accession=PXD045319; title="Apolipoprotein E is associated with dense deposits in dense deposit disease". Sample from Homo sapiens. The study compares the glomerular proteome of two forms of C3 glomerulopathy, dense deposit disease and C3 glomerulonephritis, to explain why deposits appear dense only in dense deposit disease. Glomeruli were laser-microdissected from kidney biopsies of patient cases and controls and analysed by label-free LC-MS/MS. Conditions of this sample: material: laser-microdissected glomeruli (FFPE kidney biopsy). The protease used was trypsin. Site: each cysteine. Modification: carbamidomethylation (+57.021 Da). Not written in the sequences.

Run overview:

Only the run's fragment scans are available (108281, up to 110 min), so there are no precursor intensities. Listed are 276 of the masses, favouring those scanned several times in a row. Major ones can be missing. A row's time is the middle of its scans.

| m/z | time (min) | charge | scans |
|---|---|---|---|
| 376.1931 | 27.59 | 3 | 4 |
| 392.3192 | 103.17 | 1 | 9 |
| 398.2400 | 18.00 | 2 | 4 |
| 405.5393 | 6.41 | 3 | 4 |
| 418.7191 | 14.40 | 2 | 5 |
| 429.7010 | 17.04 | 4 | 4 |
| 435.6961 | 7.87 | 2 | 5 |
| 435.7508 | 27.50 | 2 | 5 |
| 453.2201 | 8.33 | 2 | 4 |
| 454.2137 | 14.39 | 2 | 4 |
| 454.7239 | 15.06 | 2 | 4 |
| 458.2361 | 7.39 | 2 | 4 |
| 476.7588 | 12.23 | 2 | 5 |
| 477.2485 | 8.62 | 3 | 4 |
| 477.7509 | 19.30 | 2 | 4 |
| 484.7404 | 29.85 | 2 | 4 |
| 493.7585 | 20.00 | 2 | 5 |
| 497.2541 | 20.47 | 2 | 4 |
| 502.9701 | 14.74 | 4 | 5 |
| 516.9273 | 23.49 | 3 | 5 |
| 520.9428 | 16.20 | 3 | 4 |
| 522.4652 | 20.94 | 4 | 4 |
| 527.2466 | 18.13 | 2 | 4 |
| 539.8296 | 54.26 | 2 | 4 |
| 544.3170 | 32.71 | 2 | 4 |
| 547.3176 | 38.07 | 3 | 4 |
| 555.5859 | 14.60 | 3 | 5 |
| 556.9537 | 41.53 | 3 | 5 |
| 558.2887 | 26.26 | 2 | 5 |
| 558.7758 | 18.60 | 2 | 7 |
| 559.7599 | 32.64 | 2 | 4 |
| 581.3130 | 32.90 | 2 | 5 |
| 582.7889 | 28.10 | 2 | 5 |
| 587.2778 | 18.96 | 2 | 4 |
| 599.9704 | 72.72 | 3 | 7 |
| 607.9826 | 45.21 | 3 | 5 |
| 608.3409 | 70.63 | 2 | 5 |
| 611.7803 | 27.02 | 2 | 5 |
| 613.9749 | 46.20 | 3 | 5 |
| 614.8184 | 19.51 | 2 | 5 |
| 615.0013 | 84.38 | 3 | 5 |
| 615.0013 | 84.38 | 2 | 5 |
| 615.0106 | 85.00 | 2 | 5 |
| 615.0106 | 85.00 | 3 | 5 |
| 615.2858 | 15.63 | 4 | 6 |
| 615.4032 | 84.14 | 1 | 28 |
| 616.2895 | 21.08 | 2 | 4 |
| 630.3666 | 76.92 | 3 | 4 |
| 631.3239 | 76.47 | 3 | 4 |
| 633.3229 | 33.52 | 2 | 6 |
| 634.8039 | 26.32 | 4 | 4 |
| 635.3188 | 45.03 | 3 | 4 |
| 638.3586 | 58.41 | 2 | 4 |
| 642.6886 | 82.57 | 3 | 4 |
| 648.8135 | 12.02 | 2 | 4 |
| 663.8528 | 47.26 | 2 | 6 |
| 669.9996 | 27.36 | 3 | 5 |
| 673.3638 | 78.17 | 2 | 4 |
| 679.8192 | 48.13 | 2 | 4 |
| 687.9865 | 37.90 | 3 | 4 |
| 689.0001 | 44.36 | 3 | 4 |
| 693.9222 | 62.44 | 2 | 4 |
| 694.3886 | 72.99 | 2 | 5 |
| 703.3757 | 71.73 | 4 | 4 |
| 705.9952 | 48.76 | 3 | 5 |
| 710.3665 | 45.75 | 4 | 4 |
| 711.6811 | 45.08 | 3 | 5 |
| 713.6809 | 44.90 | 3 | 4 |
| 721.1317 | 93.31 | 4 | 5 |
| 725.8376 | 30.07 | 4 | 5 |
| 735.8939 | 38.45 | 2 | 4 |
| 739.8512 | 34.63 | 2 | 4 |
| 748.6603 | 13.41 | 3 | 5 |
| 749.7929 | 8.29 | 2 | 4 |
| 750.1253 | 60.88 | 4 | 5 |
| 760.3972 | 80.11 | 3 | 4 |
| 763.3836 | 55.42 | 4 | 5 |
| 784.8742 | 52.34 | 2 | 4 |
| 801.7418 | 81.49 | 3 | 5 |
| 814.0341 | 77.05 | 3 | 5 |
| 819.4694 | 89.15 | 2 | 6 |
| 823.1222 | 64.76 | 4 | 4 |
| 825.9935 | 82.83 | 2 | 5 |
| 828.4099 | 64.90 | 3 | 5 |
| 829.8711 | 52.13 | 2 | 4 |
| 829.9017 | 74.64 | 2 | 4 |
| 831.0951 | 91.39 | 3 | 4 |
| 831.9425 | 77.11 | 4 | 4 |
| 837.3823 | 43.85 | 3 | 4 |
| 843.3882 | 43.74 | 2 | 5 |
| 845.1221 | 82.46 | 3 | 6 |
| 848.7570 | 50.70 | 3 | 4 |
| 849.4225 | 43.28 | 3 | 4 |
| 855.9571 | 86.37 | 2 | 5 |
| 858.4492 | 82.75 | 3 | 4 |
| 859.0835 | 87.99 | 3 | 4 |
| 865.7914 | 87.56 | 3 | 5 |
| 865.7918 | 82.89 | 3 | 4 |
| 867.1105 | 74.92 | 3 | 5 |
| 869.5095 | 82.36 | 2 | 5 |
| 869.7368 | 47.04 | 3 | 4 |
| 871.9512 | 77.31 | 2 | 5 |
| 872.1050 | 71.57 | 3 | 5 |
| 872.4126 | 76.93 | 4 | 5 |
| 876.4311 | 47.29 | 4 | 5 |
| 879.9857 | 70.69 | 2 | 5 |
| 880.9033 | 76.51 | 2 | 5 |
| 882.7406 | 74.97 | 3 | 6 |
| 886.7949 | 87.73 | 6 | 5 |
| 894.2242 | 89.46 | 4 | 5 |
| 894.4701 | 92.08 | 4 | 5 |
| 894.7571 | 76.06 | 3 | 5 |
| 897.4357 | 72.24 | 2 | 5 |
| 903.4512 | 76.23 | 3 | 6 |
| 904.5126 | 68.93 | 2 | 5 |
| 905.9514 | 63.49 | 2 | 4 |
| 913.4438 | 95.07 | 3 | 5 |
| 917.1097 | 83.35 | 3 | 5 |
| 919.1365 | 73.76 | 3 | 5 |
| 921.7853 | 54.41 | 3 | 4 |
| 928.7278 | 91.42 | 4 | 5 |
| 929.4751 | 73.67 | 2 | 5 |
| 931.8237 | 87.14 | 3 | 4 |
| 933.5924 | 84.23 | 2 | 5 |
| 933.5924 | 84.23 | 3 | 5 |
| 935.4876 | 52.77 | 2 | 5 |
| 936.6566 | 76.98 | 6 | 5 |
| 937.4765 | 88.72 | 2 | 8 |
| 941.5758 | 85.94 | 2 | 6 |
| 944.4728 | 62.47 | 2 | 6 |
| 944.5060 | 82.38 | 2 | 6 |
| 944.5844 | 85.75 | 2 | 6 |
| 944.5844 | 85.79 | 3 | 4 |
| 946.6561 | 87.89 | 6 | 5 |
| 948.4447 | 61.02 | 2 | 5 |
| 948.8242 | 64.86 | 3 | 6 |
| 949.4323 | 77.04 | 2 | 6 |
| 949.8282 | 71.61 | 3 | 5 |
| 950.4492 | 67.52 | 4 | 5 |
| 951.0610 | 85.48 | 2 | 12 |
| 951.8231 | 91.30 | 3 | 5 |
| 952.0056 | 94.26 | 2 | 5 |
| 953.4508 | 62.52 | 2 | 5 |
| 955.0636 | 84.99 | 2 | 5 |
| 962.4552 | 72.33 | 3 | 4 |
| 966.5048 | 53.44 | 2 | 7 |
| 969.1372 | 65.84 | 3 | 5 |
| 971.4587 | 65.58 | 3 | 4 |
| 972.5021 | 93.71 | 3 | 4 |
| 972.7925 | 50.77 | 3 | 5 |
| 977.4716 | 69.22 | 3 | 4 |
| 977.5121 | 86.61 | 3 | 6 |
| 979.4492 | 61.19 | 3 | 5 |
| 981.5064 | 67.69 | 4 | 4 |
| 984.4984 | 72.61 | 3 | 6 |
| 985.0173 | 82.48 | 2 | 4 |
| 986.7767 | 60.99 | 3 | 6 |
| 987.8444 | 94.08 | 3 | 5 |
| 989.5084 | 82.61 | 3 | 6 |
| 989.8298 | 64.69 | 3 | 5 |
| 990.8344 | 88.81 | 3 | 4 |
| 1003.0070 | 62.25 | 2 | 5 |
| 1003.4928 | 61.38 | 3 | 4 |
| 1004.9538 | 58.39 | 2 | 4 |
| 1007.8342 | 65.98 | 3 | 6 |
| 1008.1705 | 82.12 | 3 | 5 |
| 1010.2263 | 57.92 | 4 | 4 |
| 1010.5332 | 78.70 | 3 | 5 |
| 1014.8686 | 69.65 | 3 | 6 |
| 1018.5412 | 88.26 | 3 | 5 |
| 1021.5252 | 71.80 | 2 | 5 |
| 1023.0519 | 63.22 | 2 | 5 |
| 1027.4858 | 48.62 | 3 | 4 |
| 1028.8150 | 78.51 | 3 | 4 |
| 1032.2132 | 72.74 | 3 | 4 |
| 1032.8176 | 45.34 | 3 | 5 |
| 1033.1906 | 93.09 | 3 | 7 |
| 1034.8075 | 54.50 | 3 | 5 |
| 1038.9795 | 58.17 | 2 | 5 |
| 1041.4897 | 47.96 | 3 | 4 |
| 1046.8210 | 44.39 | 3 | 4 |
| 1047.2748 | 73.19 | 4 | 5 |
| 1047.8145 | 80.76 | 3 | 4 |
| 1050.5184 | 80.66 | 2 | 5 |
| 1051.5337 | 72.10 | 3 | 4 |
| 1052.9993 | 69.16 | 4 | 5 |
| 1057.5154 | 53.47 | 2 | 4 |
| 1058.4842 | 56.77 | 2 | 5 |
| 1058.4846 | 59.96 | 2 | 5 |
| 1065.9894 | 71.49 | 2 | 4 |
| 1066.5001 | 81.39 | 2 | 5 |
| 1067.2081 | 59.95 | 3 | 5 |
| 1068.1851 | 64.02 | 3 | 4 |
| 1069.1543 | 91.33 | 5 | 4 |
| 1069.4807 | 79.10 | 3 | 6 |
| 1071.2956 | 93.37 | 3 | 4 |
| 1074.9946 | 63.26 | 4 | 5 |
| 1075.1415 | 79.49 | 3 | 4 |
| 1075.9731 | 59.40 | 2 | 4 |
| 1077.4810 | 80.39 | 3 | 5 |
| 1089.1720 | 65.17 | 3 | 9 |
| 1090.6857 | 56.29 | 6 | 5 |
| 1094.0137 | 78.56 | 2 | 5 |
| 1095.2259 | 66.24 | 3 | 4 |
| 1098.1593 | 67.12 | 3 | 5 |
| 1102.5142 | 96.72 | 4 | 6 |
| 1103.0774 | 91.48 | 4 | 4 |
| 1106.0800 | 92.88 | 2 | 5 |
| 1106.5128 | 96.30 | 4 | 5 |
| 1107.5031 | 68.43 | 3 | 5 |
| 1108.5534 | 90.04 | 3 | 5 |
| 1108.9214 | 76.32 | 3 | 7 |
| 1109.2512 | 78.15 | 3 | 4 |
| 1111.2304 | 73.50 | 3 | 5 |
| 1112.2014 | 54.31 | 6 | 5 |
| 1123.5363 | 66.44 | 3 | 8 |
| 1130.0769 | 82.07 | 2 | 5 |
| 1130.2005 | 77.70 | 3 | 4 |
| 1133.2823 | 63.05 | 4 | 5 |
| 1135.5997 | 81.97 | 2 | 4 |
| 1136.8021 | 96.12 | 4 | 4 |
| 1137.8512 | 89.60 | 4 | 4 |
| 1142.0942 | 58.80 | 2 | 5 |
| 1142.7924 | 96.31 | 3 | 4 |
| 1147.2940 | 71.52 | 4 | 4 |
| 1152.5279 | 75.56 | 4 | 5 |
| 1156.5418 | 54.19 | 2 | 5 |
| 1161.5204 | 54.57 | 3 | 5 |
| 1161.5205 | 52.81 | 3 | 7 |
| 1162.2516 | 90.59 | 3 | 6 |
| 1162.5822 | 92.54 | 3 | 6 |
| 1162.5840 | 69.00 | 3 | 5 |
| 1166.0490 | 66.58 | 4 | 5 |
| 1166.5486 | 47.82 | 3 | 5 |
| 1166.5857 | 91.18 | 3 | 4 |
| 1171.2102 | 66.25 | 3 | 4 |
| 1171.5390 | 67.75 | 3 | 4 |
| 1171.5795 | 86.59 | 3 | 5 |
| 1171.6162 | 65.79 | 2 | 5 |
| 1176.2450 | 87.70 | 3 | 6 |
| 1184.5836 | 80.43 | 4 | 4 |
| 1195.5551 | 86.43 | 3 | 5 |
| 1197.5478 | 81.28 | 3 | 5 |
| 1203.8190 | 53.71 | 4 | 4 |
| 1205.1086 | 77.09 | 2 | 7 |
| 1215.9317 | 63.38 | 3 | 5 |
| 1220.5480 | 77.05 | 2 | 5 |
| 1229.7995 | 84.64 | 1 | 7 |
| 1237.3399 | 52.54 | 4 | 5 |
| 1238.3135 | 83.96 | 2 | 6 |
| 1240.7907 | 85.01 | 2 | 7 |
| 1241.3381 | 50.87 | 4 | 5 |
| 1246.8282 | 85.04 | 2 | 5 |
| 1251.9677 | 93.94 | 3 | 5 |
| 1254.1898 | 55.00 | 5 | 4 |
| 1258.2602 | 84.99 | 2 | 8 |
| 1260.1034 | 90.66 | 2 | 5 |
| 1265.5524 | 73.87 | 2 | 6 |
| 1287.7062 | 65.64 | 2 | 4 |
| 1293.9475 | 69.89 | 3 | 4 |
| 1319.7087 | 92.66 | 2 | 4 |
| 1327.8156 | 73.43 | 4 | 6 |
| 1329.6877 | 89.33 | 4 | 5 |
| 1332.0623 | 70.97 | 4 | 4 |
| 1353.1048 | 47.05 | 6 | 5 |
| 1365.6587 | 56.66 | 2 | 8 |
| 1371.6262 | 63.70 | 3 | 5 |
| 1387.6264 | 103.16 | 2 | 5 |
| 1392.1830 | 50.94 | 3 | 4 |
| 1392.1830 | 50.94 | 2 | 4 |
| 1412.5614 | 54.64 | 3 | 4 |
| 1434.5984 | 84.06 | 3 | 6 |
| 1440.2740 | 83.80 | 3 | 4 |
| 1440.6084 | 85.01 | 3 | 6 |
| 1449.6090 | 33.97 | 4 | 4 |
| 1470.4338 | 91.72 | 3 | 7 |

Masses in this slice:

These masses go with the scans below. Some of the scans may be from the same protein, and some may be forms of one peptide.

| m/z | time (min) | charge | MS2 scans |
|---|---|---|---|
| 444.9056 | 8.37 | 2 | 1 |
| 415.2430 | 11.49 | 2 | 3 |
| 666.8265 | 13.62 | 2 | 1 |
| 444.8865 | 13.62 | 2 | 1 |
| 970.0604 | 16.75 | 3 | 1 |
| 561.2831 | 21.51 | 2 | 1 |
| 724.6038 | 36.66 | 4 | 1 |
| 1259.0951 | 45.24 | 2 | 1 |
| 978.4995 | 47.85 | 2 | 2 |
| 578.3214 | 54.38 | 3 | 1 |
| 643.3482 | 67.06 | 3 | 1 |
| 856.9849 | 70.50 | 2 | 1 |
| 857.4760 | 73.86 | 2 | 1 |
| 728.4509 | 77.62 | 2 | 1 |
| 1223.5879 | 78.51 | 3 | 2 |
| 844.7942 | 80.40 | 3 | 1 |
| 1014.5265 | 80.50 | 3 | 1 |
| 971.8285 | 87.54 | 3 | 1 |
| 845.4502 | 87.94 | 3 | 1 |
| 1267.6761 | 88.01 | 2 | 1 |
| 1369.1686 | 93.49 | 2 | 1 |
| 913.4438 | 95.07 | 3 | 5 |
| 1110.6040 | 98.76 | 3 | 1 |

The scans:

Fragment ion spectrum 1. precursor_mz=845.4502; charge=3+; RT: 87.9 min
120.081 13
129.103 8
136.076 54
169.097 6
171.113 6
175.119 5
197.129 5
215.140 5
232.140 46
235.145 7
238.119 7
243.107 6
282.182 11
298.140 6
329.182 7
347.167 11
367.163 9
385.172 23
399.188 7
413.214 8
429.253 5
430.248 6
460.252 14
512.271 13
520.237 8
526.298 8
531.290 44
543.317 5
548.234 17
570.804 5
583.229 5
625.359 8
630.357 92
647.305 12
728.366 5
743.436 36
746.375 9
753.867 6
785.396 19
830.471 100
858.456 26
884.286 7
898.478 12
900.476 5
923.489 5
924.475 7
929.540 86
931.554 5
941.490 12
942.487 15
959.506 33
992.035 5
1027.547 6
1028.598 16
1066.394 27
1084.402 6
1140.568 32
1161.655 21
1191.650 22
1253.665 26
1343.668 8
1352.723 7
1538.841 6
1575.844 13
Fragment annotation: {"immonium Y": 136.076, "internal VA": 171.113, "y1": 175.119, "internal IT-H2O": 197.129, "internal IT": 215.140, "y2": 232.140, "b3-H2O": 298.140, "internal LTN": 329.182, "y3": 347.167, "internal PGTE": 385.172, "b4-H2O": 399.188, "y4": 460.252, "b5-H2O": 512.271, "y5": 531.290, "internal PGTEY": 548.234, "y6": 630.357, "internal PGTEYV": 647.305, "y7": 743.436, "y8": 830.471, "b8": 858.456, "y9": 929.540, "b9-H2O": 941.490, "b9": 959.506, "b13": 1343.668, "y15": 1575.844}
Sequence: N[Deamidated]SITLTNLTPGTEYVVSIVALN[Deamidated]GR
Posterior probability: 90%
Runners-up: n/a
Protein: Fibronectin (FN1, P02751)

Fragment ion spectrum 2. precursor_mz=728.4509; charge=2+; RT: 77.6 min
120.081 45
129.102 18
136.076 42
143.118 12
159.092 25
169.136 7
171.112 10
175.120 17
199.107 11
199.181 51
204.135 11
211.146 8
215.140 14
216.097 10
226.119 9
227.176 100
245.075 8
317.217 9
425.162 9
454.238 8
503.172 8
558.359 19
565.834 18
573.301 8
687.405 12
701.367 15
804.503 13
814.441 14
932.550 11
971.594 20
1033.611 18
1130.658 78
Fragment annotation: {"immonium F": 120.081, "y1-H2O": 129.102, "internal IG-CO": 143.118, "internal IG": 171.112, "internal PT": 199.107, "a2": 199.181, "y2": 204.135, "b2": 227.176, "y3": 317.217, "y6": 558.359, "y11 2+": 565.834, "internal PTQFV": 573.301, "y8": 804.503, "y9": 932.550, "y10": 1033.611, "y11": 1130.658}
Sequence: ILVPTQFVGAIIGK
Posterior probability: 50%
Runners-up: LLVPTQFVGAIIGK (50%)
I/L variants: identical fragment masses.
Protein: Insulin-like growth factor 2 mRNA-binding protein 2 (IGF2BP2, Q9Y6M1) (or a close relative)

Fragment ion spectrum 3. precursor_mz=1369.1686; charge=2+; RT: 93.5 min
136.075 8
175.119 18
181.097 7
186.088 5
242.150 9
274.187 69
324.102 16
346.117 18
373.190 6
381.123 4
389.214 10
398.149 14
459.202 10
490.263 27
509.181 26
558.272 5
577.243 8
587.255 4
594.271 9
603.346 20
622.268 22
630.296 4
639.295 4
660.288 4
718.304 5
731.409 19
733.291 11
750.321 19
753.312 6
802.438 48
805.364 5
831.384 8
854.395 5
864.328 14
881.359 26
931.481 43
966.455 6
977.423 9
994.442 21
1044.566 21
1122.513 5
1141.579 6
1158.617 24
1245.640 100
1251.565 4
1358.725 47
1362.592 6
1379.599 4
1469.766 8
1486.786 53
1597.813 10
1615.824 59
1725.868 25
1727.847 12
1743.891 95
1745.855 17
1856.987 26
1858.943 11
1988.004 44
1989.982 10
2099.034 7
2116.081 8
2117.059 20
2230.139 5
Fragment annotation: {"immonium Y": 136.075, "y1": 175.119, "internal GQ": 186.088, "internal QL": 242.150, "y2": 274.187, "b2": 324.102, "internal CGQ": 346.117, "internal LQM": 373.190, "b3": 381.123, "y3": 389.214, "internal CGQL": 459.202, "y4": 490.263, "b4": 509.181, "a5": 594.271, "y5": 603.346, "b5": 622.268, "y6": 731.409, "b6-NH3": 733.291, "b6": 750.321, "y7": 802.438, "b7-NH3": 864.328, "b7": 881.359, "y8": 931.481, "a8": 966.455, "b8-NH3": 977.423, "b8": 994.442, "y9": 1044.566, "b9": 1122.513, "y10-NH3": 1141.579, "y10": 1158.617, "y11": 1245.640, "b10": 1251.565, "y12": 1358.725, "b11-NH3": 1362.592, "b11": 1379.599, "y13-NH3": 1469.766, "y13": 1486.786, "y14-H2O": 1597.813, "y14": 1615.824, "y15-H2O": 1725.868, "y15": 1743.891, "y16": 1856.987, "y17": 1988.004, "y18-NH3": 2099.034, "y18": 2116.081}
Sequence: YCGQLQMIQEQISNLEAQITDVR
Posterior probability: 99%
Runners-up: n/a
Protein: Keratin, type I cytoskeletal 9 (KRT9, P35527) (or a close relative), a common contaminant

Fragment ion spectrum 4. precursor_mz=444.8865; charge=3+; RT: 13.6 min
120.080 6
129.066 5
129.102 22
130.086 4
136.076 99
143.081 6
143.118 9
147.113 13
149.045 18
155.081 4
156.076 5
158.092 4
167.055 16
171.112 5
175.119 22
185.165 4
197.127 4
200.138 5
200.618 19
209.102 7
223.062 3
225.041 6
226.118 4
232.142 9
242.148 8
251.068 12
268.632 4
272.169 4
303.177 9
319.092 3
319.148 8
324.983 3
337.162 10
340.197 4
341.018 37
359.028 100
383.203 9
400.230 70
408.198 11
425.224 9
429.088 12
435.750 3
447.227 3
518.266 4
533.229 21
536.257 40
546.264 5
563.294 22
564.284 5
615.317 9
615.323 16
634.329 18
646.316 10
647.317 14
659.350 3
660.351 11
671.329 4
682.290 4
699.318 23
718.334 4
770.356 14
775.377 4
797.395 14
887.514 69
Fragment annotation: {"internal GA": 129.066, "immonium Y": 136.076, "internal PG": 155.081, "y1-NH3": 158.092, "y1": 175.119, "y4 2+": 200.618, "b2": 209.102, "internal PGA": 226.118, "b5 2+": 268.632, "y3": 303.177, "b3-H2O": 319.148, "b3": 337.162, "y4-NH3": 383.203, "y4": 400.230, "b4": 408.198, "b5": 536.257, "y5-NH3": 546.264, "y5": 563.294, "y6": 634.329, "a6": 671.329, "b6-NH3": 682.290, "b6": 699.318, "b7": 770.356, "y7": 797.395}
Sequence: HAQAQYAYPGAR
Posterior probability: 99%
Runners-up: n/a
Protein: Nidogen-2 (NID2, Q14112)

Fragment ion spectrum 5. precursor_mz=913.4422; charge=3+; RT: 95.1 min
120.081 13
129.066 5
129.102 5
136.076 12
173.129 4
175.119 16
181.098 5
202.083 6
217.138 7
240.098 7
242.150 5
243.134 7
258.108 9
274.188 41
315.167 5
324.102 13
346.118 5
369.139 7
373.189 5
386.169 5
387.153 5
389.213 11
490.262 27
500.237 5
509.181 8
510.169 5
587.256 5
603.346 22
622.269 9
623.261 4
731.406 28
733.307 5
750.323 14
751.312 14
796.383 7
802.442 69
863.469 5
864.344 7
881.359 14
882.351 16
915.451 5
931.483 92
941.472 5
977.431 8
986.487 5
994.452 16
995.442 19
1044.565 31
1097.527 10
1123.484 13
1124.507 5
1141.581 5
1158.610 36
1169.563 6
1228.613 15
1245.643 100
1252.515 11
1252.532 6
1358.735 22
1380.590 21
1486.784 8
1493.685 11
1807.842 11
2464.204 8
Relative to scan 3, the neutral mass is about 0.98 Da heavier. Recurring here: scan 3's y6, y7, y8, y9, y10, y11, y12 and y13. Moved by the same mass: that scan's b9 to 1123.484, b10 to 1252.532, b11 to 1380.590.
Fragment annotation: {"immonium Y": 136.076, "y1": 175.119, "internal SN": 202.083, "internal EQ-H2O": 240.098, "internal QL": 242.150, "internal IQ[Deamidated]": 243.134, "internal EQ": 258.108, "y2": 274.188, "internal ISN": 315.167, "b2": 324.102, "internal CGQ": 346.118, "internal Q[Deamidated]EQ-H2O": 369.139, "internal LQM": 373.189, "internal Q[Deamidated]EQ": 387.153, "y3": 389.213, "y4": 490.262, "internal IQ[Deamidated]EQ": 500.237, "b4": 509.181, "y5": 603.346, "b5": 622.269, "y6": 731.406, "b6": 750.323, "y7": 802.442, "b7-NH3": 864.344, "b7": 881.359, "y8": 931.483, "y17-NH3 2+": 986.487, "b8": 994.452, "y9": 1044.565, "b9": 1123.484, "y10-NH3": 1141.581, "y10": 1158.610, "y11-NH3": 1228.613, "y11": 1245.643, "b10": 1252.532, "y12": 1358.735, "b11": 1380.590, "y13": 1486.784, "b12": 1493.685, "b15": 1807.842}
Sequence: YCGQLQMIQ[Deamidated]EQISNLEAQITDVR
Posterior probability: 55%
Runners-up: YCGQLQ[Deamidated]MIQEQISNLEAQITDVR (35%)
Positional isomers that this scan does not fully resolve.
Protein: Keratin, type I cytoskeletal 9 (KRT9, P35527) (or a close relative), a common contaminant

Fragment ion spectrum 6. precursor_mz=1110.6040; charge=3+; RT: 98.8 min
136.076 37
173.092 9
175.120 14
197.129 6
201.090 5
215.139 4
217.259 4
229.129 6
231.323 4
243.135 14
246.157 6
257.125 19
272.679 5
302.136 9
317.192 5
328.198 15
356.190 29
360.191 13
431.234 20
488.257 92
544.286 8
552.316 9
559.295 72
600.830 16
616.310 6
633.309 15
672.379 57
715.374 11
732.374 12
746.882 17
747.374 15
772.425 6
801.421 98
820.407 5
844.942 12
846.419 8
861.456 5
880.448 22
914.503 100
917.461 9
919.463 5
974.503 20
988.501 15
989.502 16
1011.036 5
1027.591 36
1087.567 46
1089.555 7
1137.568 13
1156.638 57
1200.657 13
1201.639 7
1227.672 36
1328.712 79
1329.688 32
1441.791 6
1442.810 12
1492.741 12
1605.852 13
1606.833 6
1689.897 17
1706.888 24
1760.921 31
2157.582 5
Fragment annotation: {"y6 2+": 360.191, "y10 2+": 544.286, "y11 2+": 600.830, "y9": 974.503, "b11": 1027.591, "y10": 1087.567, "b12": 1156.638, "y11": 1200.657, "b24 2+": 1227.672}
Sequence: FAGASIKIAPAEGPDVSERMVIITGPPEAQFK picked at isotope +3
Posterior probability: 35%
Runners-up: PLFAGLSDISISQDIPVEGEITIPM[Oxidation]RSRIR picked at isotope +3 (20%); something unlisted (45%)
The evidence is split between these peptides.
Protein: Insulin-like growth factor 2 mRNA-binding protein 2 (IGF2BP2, Q9Y6M1), if the peptide is right

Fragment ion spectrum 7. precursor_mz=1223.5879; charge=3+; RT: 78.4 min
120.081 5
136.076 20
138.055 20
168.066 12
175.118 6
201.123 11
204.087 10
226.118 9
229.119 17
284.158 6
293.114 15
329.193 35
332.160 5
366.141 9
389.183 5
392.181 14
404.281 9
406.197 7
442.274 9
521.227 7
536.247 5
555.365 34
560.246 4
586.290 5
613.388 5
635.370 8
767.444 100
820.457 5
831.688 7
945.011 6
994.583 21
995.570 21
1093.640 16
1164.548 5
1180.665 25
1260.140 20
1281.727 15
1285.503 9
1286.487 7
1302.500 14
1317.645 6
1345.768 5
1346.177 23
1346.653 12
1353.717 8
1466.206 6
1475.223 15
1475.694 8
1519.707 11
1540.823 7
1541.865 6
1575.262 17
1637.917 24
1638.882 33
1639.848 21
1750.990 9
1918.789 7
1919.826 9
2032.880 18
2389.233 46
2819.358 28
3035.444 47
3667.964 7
Fragment annotation: {"immonium Y": 136.076, "y1": 175.118, "a2": 201.123, "internal PQ": 226.118, "b2": 229.119, "internal EY": 293.114, "y3": 329.193, "internal PQY": 389.183, "b3": 392.181, "internal YEL": 406.197, "y4": 442.274, "b4": 521.227, "y5": 555.365, "y7": 767.444, "y9": 994.583, "y10": 1093.640, "y11": 1180.665, "y12": 1281.727, "y27-NH3 2+": 1466.206, "y15": 1540.823, "y16": 1637.917, "y17": 1750.990, "b16": 1918.789, "y22": 2389.233, "y26": 2819.358, "y28": 3035.444}
Sequence: VEYELSEEGDEPQYLDLPSTATSVNIPDLLPGR + a sodium ion in place of a proton (+21.982 Da) (site open)
Posterior probability: 90%
Runners-up: n/a
Protein: Fibronectin (FN1, P02751)

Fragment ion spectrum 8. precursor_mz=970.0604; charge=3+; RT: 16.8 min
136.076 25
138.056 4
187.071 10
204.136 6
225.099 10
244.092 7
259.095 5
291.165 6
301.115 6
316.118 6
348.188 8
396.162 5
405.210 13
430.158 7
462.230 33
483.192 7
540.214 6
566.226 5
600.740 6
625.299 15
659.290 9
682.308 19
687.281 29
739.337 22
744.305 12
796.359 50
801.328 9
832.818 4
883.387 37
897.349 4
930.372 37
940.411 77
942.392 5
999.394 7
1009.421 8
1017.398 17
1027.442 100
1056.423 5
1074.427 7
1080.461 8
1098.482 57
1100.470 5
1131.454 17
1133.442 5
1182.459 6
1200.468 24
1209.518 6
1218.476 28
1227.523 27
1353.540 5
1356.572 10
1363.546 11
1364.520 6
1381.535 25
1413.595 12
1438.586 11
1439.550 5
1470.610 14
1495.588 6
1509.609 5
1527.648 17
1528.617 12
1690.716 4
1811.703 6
Fragment annotation: {"immonium Y": 136.076, "internal GE": 187.071, "y2": 204.136, "b2": 225.099, "internal GGE": 244.092, "internal EE": 259.095, "y3": 291.165, "internal GGGE": 301.115, "y4": 348.188, "b5": 396.162, "y5": 405.210, "y6": 462.230, "b6": 483.192, "b7": 540.214, "b14 2+": 566.226, "b15-H2O 2+": 600.740, "y7": 625.299, "a8": 659.290, "y8": 682.308, "b8": 687.281, "y9": 739.337, "b9": 744.305, "y10": 796.359, "b10": 801.328, "y11": 883.387, "b11": 930.372, "y12": 940.411, "b12-H2O": 999.394, "y13-H2O": 1009.421, "b12": 1017.398, "y13": 1027.442, "b13-H2O": 1056.423, "b13": 1074.427, "y14-H2O": 1080.461, "y14": 1098.482, "b14": 1131.454, "b28-H2O 2+": 1133.442, "b15-H2O": 1200.468, "y15-H2O": 1209.518, "b15": 1218.476, "y15": 1227.523, "a16": 1353.540, "y16": 1356.572, "b16-H2O": 1363.546, "b16": 1381.535, "y17": 1413.595, "b17": 1438.586, "y18": 1470.610, "b18": 1495.588, "y19-H2O": 1509.609, "y19": 1527.648, "y20": 1690.716}
Sequence: SHGGGSGFGGESGGSYGGGEEASGSGGGYGGGSGK
Posterior probability: 99%
Runners-up: n/a
Protein: Keratin, type I cytoskeletal 9 (KRT9, P35527) (or a close relative), a common contaminant

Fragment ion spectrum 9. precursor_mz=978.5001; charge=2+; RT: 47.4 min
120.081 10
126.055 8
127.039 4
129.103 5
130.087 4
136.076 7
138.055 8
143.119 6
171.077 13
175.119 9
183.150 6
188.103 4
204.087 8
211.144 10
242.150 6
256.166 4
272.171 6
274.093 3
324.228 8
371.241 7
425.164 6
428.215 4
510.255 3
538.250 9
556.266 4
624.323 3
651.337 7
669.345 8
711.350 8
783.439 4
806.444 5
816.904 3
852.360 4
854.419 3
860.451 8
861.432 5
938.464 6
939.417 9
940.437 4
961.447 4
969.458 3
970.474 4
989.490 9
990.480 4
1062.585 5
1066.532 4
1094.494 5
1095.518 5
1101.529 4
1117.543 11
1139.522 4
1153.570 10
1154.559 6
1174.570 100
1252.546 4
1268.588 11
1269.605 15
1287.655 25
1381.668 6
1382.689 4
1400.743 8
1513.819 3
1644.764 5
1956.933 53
Fragment annotation: {"y1": 175.119, "y2": 272.171, "internal PLL": 324.228, "y3": 371.241, "b4-H2O": 425.164, "internal IGQQ[Deamidated]": 428.215, "b5-H2O": 538.250, "b5": 556.266, "b6-H2O": 651.337, "b6": 669.345, "y8": 860.451, "y9": 989.490, "y10": 1117.543, "y11": 1174.570, "y12": 1287.655, "y13": 1400.743, "y14": 1513.819}
Sequence: EESPLLIGQQ[Deamidated]STVSDVPR
Posterior probability: 85%
Runners-up: something unlisted (15%)
Protein: Fibronectin (FN1, P02751)

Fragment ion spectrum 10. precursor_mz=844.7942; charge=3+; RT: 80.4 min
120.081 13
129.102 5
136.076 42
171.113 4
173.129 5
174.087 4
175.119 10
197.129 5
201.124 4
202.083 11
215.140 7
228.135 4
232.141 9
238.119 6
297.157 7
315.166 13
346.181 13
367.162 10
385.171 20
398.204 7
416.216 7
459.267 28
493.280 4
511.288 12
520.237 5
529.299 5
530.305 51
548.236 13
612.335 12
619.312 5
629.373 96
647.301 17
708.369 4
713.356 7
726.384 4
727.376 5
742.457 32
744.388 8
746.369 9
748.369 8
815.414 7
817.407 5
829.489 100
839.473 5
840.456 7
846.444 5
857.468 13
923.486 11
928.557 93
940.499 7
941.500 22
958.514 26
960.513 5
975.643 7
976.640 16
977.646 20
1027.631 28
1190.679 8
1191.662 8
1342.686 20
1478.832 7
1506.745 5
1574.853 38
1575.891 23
Fragment annotation: {"immonium Y": 136.076, "internal VA": 171.113, "internal SI-CO": 173.129, "a2": 174.087, "y1": 175.119, "internal IT-H2O": 197.129, "internal SI": 201.124, "b2": 202.083, "internal IT": 215.140, "internal NL": 228.135, "y2": 232.141, "b3-H2O": 297.157, "b3": 315.166, "y3": 346.181, "internal PGTE": 385.171, "b4-H2O": 398.204, "b4": 416.216, "y4": 459.267, "b5-H2O": 511.288, "b5": 529.299, "y5": 530.305, "internal PGTEY": 548.236, "b6-H2O": 612.335, "y6": 629.373, "internal PGTEYV": 647.301, "b7-H2O": 726.384, "y7": 742.457, "b7": 744.388, "y8": 829.489, "b8": 857.468, "y9": 928.557, "b9-NH3": 941.500, "b9": 958.514, "y10": 1027.631, "y11": 1190.679, "b13": 1342.686, "y15": 1574.853}
Sequence: NSITLTNLTPGTEYVVSIVALNGR
Posterior probability: 99%
Runners-up: n/a
Protein: Fibronectin (FN1, P02751)

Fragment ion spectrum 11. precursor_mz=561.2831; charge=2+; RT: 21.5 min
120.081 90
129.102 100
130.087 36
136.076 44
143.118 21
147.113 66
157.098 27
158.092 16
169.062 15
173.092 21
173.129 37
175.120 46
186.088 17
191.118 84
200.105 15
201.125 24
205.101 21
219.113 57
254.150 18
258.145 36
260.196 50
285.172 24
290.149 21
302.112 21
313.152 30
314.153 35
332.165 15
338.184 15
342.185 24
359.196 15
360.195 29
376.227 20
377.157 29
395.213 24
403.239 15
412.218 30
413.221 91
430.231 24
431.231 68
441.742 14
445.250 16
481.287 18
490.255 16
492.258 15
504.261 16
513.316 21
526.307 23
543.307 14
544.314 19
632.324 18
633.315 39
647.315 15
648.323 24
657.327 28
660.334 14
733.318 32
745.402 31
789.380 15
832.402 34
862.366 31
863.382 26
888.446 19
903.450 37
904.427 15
Fragment annotation: {"y1-H2O": 129.102, "y1-NH3": 130.087, "y1": 147.113, "y2": 260.196, "b3": 377.157, "y7 2+": 441.742, "y5": 632.324, "b6": 733.318, "y6": 745.402, "b7": 862.366}
Sequence: [Gln->pyro-Glu]-QQHLENELK
Posterior probability: 90%
Runners-up: n/a
Protein: Utrophin (UTRN, P46939)

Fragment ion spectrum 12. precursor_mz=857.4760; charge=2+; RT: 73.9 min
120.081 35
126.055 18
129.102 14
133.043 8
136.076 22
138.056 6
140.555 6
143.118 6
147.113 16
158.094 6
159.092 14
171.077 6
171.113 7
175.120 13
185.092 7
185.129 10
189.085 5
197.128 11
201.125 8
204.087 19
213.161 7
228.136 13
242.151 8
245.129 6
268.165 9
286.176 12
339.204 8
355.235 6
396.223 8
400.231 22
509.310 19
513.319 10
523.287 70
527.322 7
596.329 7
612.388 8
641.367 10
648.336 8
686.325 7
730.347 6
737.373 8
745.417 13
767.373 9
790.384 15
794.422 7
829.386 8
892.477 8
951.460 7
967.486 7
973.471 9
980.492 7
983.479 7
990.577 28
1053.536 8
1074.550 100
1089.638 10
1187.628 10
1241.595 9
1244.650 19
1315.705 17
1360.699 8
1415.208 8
Fragment annotation: {"y1-H2O": 129.102, "immonium C(cam)": 133.043, "y1": 147.113, "b2": 185.129, "internal IAG": 242.151, "b3-H2O": 268.165, "b3": 286.176, "internal AGIP": 339.204, "internal IAGI": 355.235, "b6-H2O": 509.310, "b6": 527.322, "y5": 648.336, "y9": 1074.550, "y10": 1187.628, "y11": 1244.650, "y12": 1315.705}
Sequence: AITIAGIPQ[Deamidated]SIIECVK
Posterior probability: 95%
Runners-up: n/a
Protein: Poly(rC)-binding protein 2 (PCBP2, Q15366)

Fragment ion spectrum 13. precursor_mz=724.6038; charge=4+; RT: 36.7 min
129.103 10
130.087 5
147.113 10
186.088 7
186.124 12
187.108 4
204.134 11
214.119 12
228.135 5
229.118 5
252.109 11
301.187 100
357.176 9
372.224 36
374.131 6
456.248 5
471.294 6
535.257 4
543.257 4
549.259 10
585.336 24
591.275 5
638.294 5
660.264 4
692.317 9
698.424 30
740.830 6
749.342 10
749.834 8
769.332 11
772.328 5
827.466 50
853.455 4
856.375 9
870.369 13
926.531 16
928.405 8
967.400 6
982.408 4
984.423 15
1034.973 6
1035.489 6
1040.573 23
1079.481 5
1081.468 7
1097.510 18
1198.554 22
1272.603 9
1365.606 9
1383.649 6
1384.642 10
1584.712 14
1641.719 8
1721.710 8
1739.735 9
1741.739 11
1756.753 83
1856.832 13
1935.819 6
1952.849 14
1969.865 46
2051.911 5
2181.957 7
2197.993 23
Fragment annotation: {"y1-H2O": 129.103, "y1-NH3": 130.087, "y1": 147.113, "internal GQ": 186.088, "y2-H2O": 186.124, "y2-NH3": 187.108, "y2": 204.134, "internal VN": 214.119, "internal IN": 228.135, "internal VE": 229.118, "b2": 252.109, "y3": 301.187, "internal EIN": 357.176, "y4": 372.224, "internal NSGD": 374.131, "internal NVEI": 456.248, "y5": 471.294, "b9 2+": 549.259, "y6": 585.336, "b10-NH3 2+": 591.275, "b5": 638.294, "b12 2+": 692.317, "y7": 698.424, "b13-NH3 2+": 740.830, "b13 2+": 749.342, "b6": 769.332, "y8": 827.466, "b7": 856.375, "b16-NH3 2+": 870.369, "y9": 926.531, "b17 2+": 928.405, "b8-NH3": 967.400, "b8": 984.423, "b19 2+": 1034.973, "y10": 1040.573, "b9-H2O": 1079.481, "b9": 1097.510, "b10": 1198.554, "b12-H2O": 1365.606, "b12": 1383.649, "b14": 1584.712, "b15": 1641.719, "b16-NH3": 1739.735, "b16": 1756.753, "b18-NH3": 1952.849, "b18": 1969.865, "b19-NH3": 2051.911, "b20": 2197.993}
Sequence: NHKEEMSQLTGQNSGDVNVEINVAPGK
Posterior probability: 99%
Runners-up: n/a
Protein: Keratin, type I cytoskeletal 9 (KRT9, P35527) (or a close relative), a common contaminant

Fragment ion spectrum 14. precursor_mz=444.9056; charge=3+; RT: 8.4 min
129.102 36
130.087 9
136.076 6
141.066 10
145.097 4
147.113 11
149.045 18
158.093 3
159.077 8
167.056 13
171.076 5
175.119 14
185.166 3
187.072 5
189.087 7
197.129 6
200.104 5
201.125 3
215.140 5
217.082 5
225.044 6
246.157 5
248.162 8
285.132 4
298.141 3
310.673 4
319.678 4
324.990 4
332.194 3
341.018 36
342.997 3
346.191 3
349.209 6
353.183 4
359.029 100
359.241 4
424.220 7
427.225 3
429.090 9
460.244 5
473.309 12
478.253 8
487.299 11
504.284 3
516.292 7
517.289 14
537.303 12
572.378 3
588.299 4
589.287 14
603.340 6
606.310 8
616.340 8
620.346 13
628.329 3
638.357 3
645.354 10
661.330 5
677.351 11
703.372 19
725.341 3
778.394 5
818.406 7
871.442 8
Fragment annotation: {"y1-H2O": 129.102, "y1-NH3": 130.087, "y1": 147.113, "a2": 189.087, "b2": 217.082, "y2": 248.162, "b6-H2O 2+": 319.678, "y3": 349.209, "b4-H2O": 424.220, "y4-H2O": 460.244, "y4": 478.253, "b5-H2O": 537.303, "y5-H2O": 588.299, "y5-NH3": 589.287, "y5": 606.310, "b6-H2O": 638.357, "y6": 677.351, "y7": 778.394}
Sequence: ESKPLTAQQ[Deamidated]TTK
Posterior probability: 98%
Runners-up: n/a
Protein: Fibronectin (FN1, P02751)

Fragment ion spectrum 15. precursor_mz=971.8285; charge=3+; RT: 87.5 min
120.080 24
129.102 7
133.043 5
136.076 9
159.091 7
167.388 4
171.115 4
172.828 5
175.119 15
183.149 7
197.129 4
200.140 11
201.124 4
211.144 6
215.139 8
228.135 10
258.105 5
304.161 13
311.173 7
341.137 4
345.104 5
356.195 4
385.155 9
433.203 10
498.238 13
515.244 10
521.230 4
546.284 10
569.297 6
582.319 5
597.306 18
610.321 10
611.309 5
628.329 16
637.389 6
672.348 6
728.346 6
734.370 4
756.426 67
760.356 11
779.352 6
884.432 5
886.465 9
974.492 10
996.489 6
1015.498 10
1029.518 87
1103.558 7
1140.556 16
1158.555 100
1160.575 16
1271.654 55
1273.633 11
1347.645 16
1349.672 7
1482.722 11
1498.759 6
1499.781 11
Fragment annotation: {"y1": 175.119, "internal PI-CO": 183.149, "internal TI-H2O": 197.129, "internal LN-CO": 200.140, "internal PI": 211.144, "internal TI": 215.139, "internal LN": 228.135, "y2": 304.161, "internal LQN": 356.195, "y3": 433.203, "b5": 515.244, "y4": 546.284, "b6-H2O": 610.321, "b6-NH3": 611.309, "b6": 628.329, "y6": 756.426, "y9": 1029.518, "y10-H2O": 1140.556, "y10": 1158.555, "y11": 1271.654, "y13": 1498.759}
Sequence: ADLNTITESSAALQNLIEGSEPILEER
Posterior probability: 90%
Runners-up: n/a
Protein: Utrophin (UTRN, P46939)

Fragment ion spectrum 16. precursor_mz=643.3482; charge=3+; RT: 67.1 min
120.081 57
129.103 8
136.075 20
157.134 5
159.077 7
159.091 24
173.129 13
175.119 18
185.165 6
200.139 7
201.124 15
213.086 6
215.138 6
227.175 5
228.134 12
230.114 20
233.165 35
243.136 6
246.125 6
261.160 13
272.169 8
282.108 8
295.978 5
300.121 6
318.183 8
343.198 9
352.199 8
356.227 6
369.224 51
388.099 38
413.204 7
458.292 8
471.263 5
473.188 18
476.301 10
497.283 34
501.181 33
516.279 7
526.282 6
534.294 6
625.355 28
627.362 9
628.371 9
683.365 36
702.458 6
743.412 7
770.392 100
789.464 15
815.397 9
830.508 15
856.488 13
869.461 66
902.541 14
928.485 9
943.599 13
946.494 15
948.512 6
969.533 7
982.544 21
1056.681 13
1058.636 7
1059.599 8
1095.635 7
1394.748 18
Fragment annotation: {"immonium F": 120.081, "immonium W": 159.091, "internal SL-CO": 173.129, "y1": 175.119, "internal SL": 201.124, "internal PN[Deamidated]": 213.086, "internal LL": 227.175, "a2": 233.165, "b2": 261.160, "y2": 272.169, "internal PN[Deamidated]S-H2O": 282.108, "internal PN[Deamidated]S": 300.121, "y3-NH3": 352.199, "y3": 369.224, "internal PN[Deamidated]SL": 413.204, "y4": 497.283, "b5-H2O": 516.279, "b5": 534.294, "internal PN[Deamidated]SLLV": 625.355, "y5": 683.365, "y6": 770.392, "b8-H2O": 815.397, "y7": 869.461, "b9-H2O": 928.485, "b9": 946.494, "y8": 982.544, "y9": 1095.635, "y12": 1394.748}
Sequence: FLATTPN[Deamidated]SLLVSWQPPR
Posterior probability: 95%
Runners-up: n/a
Protein: Fibronectin (FN1, P02751)

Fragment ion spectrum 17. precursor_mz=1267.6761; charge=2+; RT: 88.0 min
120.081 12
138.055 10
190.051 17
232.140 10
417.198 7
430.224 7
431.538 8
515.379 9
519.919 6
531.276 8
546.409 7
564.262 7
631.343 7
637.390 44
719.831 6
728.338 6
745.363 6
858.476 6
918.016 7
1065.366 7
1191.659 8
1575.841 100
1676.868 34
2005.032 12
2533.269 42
Fragment annotation: {"y2": 232.140, "b4": 417.198, "internal TLTN": 430.224, "y5": 531.276, "b7-NH3": 728.338, "b7": 745.363, "y11": 1191.659, "y15": 1575.841, "y16": 1676.868, "y19": 2005.032}
Sequence: N[Deamidated]SITLTNLTPGTEYVVSIVALN[Deamidated]GR
Posterior probability: 70%
Runners-up: something unlisted (30%)
Protein: Fibronectin (FN1, P02751), if the peptide is right

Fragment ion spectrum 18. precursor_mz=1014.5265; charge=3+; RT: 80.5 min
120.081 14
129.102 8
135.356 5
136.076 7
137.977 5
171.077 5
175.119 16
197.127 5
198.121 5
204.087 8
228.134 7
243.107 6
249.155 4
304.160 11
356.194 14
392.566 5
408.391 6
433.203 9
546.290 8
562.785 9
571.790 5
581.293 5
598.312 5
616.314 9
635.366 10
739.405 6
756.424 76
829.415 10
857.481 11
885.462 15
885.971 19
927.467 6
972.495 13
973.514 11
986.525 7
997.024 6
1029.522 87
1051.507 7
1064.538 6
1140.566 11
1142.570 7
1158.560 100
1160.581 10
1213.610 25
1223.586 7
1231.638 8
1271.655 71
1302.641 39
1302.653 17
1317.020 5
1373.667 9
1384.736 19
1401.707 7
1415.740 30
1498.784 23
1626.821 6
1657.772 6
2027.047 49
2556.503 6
Against scan 15, this peptide measures about 128.09 Da heavier. Shared peaks include that scan's y1, y2, y3, y4, y9, y10, y11 and y13. Shifted by that mass: scan 15's b6 to 756.424 (b7 here).
Fragment annotation: {"y1": 175.119, "internal LN": 228.134, "internal QN": 243.107, "y2": 304.160, "internal LQN": 356.194, "y3": 433.203, "y4": 546.290, "b11-H2O 2+": 571.790, "b12 2+": 616.314, "b7-NH3": 739.405, "b7": 756.424, "b16 2+": 829.415, "b8": 857.481, "y7": 885.462, "b17 2+": 885.971, "y8": 972.495, "b9": 986.525, "y9": 1029.522, "y10-H2O": 1140.566, "b11-H2O": 1142.570, "y10": 1158.560, "b11": 1160.581, "b12-H2O": 1213.610, "b12": 1231.638, "y11": 1271.655, "b13": 1302.653, "y12": 1384.736, "b14": 1415.740, "y13": 1498.784, "y14": 1626.821}
Sequence: KADLNTITESSAALQNLIEGSEPILEER
Posterior probability: 99%
Runners-up: n/a
Protein: Utrophin (UTRN, P46939)

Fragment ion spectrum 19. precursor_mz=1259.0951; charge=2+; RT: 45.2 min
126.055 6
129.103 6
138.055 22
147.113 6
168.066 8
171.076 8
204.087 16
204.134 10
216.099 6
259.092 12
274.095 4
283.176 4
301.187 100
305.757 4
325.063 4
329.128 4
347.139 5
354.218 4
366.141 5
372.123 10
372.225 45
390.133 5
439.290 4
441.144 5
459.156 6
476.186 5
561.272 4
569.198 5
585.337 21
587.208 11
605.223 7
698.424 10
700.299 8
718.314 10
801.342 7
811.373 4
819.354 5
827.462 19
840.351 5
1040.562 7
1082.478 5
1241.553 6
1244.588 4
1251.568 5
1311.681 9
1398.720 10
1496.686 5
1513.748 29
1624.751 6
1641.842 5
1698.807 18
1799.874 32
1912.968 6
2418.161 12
Compared with scan 13, the neutral mass is about 378.21 Da lighter. The peaks in common include that scan's y1, y2, y3, y4, y6, y7 and y8.
Fragment annotation: {"y1-H2O": 129.103, "y1": 147.113, "y2": 204.134, "internal SQ": 216.099, "b2": 259.092, "y3-H2O": 283.176, "y3": 301.187, "internal MSQ-H2O": 329.128, "internal MSQ": 347.139, "b3-H2O": 372.123, "y4": 372.225, "b3": 390.133, "b4-H2O": 459.156, "y6": 585.337, "b5-H2O": 587.208, "b5": 605.223, "y7": 698.424, "b6-H2O": 700.299, "b6": 718.314, "b7-H2O": 801.342, "b7": 819.354, "y8": 827.462, "y13": 1311.681, "y14": 1398.720, "y15": 1513.748, "y18": 1799.874, "y19": 1912.968}
Sequence: EEMSQLTGQN[Deamidated]SGDVNVEINVAPGK
Posterior probability: 98%
Runners-up: n/a
Protein: Keratin, type I cytoskeletal 9 (KRT9, P35527) (or a close relative), a common contaminant

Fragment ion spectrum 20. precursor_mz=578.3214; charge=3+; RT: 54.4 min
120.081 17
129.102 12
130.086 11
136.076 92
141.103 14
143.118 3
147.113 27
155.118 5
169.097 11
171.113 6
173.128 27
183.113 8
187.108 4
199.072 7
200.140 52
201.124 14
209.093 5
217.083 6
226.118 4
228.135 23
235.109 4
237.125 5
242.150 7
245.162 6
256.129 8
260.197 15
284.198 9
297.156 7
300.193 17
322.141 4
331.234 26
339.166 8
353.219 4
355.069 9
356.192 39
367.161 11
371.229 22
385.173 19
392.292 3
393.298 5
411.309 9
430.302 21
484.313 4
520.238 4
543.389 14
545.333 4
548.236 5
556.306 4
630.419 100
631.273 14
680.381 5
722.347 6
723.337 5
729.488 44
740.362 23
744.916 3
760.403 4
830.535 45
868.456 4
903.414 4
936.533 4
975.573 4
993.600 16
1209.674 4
Fragment annotation: {"y1-H2O": 129.102, "y1-NH3": 130.086, "immonium Y": 136.076, "internal PA-CO": 141.103, "internal VA-CO": 143.118, "y1": 147.113, "internal PA": 169.097, "internal VA": 171.113, "internal TV-CO": 173.128, "internal TV-H2O": 183.113, "internal VS": 187.108, "internal SE-H2O": 199.072, "a2": 200.140, "internal TV": 201.124, "internal SE": 217.083, "internal QP": 226.118, "b2": 228.135, "internal LQ": 242.150, "internal PAS": 256.129, "y2": 260.197, "internal LVA": 284.198, "internal QPA": 297.156, "internal VSL": 300.193, "y3": 331.234, "b3-NH3": 339.166, "b3": 356.192, "internal SLVA": 371.229, "internal PASE": 385.173, "y4": 430.302, "y5": 543.389, "internal PASEY": 548.236, "y6": 630.419, "y13-H2O 2+": 680.381, "b7-H2O": 722.347, "b7-NH3": 723.337, "y7": 729.488, "b7": 740.362, "y8": 830.535, "b8": 903.414, "y9": 993.600, "y11": 1209.674}
Sequence: NLQPASEYTVSLVAIK
Posterior probability: 99%
Runners-up: n/a
Protein: Fibronectin (FN1, P02751)

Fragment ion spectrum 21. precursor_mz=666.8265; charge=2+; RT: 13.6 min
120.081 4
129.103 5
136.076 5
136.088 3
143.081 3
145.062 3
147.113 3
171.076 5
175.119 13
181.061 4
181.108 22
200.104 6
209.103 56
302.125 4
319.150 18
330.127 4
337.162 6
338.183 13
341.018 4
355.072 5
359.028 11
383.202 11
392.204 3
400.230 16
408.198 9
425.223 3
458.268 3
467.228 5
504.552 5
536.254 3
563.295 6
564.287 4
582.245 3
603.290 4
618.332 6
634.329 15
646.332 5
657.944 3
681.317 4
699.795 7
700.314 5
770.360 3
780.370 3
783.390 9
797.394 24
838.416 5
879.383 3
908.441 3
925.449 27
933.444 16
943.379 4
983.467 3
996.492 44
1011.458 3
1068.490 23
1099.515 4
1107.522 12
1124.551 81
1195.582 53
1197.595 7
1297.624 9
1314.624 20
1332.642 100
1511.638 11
Same neutral mass as scan 4, at another charge and at about the same time. The peaks in common include that scan's b4, b5, b7, y1, y4, y5, y6 and y7.
Fragment annotation: {"immonium Y": 136.076, "y1": 175.119, "a2": 181.108, "internal AQ": 200.104, "b2": 209.103, "b3-H2O": 319.150, "b3": 337.162, "y4-NH3": 383.202, "y4": 400.230, "b4": 408.198, "b5": 536.254, "y5": 563.295, "y6": 634.329, "b6-H2O": 681.317, "b7": 770.360, "y7-NH3": 780.370, "y7": 797.394, "y8": 925.449, "y9": 996.492, "y10-NH3": 1107.522, "y10": 1124.551, "y11": 1195.582, "prec": 1332.642}
Sequence: HAQAQYAYPGAR
Posterior probability: 99%
Runners-up: n/a
Protein: Nidogen-2 (NID2, Q14112)

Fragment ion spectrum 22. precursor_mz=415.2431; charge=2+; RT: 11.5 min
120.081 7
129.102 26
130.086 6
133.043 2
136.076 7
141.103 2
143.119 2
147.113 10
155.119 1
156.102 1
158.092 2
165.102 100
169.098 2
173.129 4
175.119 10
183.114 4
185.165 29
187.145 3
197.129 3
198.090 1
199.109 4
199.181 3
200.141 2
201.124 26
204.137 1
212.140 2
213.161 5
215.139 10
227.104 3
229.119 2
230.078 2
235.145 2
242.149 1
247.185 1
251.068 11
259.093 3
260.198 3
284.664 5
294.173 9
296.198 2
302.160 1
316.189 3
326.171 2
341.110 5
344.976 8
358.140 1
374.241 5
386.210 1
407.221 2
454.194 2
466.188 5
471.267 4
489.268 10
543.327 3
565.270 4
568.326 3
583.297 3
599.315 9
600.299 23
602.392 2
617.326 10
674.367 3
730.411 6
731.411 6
Fragment annotation: {"y1-H2O": 129.102, "y1-NH3": 130.086, "y1": 147.113, "a2": 185.165, "b2": 213.161, "y2": 260.198, "y3": 374.241, "y4": 489.268, "y5-NH3": 600.299, "y5": 617.326, "y6": 730.411}
Sequence: VIQN[Deamidated]NLK
Posterior probability: 95%
Runners-up: n/a
Protein: Nidogen-2 (NID2, Q14112)

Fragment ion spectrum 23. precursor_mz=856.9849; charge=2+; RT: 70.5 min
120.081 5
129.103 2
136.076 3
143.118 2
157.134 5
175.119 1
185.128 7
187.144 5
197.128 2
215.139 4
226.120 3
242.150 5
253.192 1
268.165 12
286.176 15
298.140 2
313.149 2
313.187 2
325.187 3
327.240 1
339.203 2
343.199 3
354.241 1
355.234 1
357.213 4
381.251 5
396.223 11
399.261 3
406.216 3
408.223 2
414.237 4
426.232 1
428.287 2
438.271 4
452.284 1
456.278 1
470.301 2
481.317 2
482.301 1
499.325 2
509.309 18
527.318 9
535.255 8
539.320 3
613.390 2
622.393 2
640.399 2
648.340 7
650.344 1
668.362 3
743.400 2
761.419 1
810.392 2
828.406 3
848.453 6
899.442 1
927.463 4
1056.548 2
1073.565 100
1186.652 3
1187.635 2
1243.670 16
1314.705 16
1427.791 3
Against scan 12, this peptide measures about 0.98 Da lighter. Recurring here: scan 12's b2, b3, b6 and y5. Shifted by that mass: that scan's y9 to 1073.565, y10 to 1186.652, y11 to 1243.670, y12 to 1314.705.
Fragment annotation: {"y1-H2O": 129.103, "a2": 157.134, "b2": 185.128, "internal IT-CO": 187.144, "internal IT-H2O": 197.128, "internal IT": 215.139, "internal PQ": 226.120, "internal IAG": 242.150, "b3-H2O": 268.165, "b3": 286.176, "internal PQS": 313.149, "internal IPQ": 339.203, "internal TIAG": 343.199, "internal IAGI": 355.234, "b4-H2O": 381.251, "internal GIPQ": 396.223, "b4": 399.261, "y3": 406.216, "internal IPQS": 426.232, "b5-H2O": 452.284, "b5": 470.301, "a6": 499.325, "b6-H2O": 509.309, "b6": 527.318, "y4": 535.255, "internal PQSII": 539.320, "b7-H2O": 622.393, "b7": 640.399, "y5": 648.340, "internal PQSIIE": 668.362, "y6": 761.419, "y7": 848.453, "y9-NH3": 1056.548, "y9": 1073.565, "y10": 1186.652, "y11": 1243.670, "y12": 1314.705, "y13": 1427.791}
Sequence: AITIAGIPQSIIECVK
Posterior probability: 99%
Runners-up: n/a
Protein: Poly(rC)-binding protein 2 (PCBP2, Q15366)

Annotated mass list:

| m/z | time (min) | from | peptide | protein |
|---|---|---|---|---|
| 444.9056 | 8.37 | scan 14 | ESKPLTAQQ[Deamidated]TTK | FN1 |
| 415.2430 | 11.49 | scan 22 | VIQN[Deamidated]NLK | NID2 |
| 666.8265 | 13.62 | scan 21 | HAQAQYAYPGAR | NID2 |
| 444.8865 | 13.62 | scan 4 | HAQAQYAYPGAR | NID2 |
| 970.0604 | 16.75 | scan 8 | SHGGGSGFGGESGGSYGGGEEASGSGGGYGGGSGK | KRT9 (or a close relative), a contaminant |
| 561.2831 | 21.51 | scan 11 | [Gln->pyro-Glu]-QQHLENELK | UTRN |
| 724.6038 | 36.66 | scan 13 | NHKEEMSQLTGQNSGDVNVEINVAPGK | KRT9 (or a close relative), a contaminant |
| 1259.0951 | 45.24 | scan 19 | EEMSQLTGQN[Deamidated]SGDVNVEINVAPGK | KRT9 (or a close relative), a contaminant |
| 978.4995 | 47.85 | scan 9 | EESPLLIGQQ[Deamidated]STVSDVPR | FN1 |
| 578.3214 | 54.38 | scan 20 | NLQPASEYTVSLVAIK | FN1 |
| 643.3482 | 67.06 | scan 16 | FLATTPN[Deamidated]SLLVSWQPPR | FN1 |
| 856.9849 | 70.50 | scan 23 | AITIAGIPQSIIECVK | PCBP2 |
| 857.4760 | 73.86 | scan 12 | AITIAGIPQ[Deamidated]SIIECVK | PCBP2 |
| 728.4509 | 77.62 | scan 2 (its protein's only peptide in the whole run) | ILVPTQFVGAIIGK (I or L uncertain) | IGF2BP2 (or a close relative) (rests on one peptide) |
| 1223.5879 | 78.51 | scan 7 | VEYELSEEGDEPQYLDLPSTATSVNIPDLLPGR with a sodium ion in place of a proton (+21.982 Da) (unlocalised) | FN1 |
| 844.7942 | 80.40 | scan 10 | NSITLTNLTPGTEYVVSIVALNGR | FN1 |
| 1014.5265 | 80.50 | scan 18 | KADLNTITESSAALQNLIEGSEPILEER | UTRN |
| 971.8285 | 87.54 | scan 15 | ADLNTITESSAALQNLIEGSEPILEER | UTRN |
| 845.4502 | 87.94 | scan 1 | N[Deamidated]SITLTNLTPGTEYVVSIVALN[Deamidated]GR | FN1 |
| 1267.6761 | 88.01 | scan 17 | N[Deamidated]SITLTNLTPGTEYVVSIVALN[Deamidated]GR (uncertain) | FN1, if the peptide is right |
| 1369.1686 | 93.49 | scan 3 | YCGQLQMIQEQISNLEAQITDVR | KRT9 (or a close relative), a contaminant |
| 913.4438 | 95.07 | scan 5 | YCGQLQMIQ[Deamidated]EQISNLEAQITDVR (site uncertain) | KRT9 (or a close relative), a contaminant |
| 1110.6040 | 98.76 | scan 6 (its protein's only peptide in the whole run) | FAGASIKIAPAEGPDVSERMVIITGPPEAQFK picked at isotope +3 (only a guess) | IGF2BP2, if the peptide is right (rests on one peptide) |

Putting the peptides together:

- Scans 1, 7, 9, 10, 14, 16 and 20: 6 peptides of Fibronectin (FN1, P02751). These scans cover residues 752-784, 985-996, 1055-1070, 1502-1543 and 2002-2018 of its 2477 residues. Scan 17 may belong here too.
- Scans 3, 5, 8, 13 and 19: 4 peptides of Keratin, type I cytoskeletal 9 (KRT9, P35527), a common contaminant. These scans cover residues 291-317, 405-427 and 585-619 of its 623 residues.
- Scans 4, 21 and 22: 2 peptides of Nidogen-2 (NID2, Q14112). These scans cover residues 946-957 and 1310-1316 of its 1375 residues.
- Scans 11, 15 and 18: 3 peptides of Utrophin (UTRN, P46939). These scans cover residues 897-905 and 1598-1625 of its 3433 residues.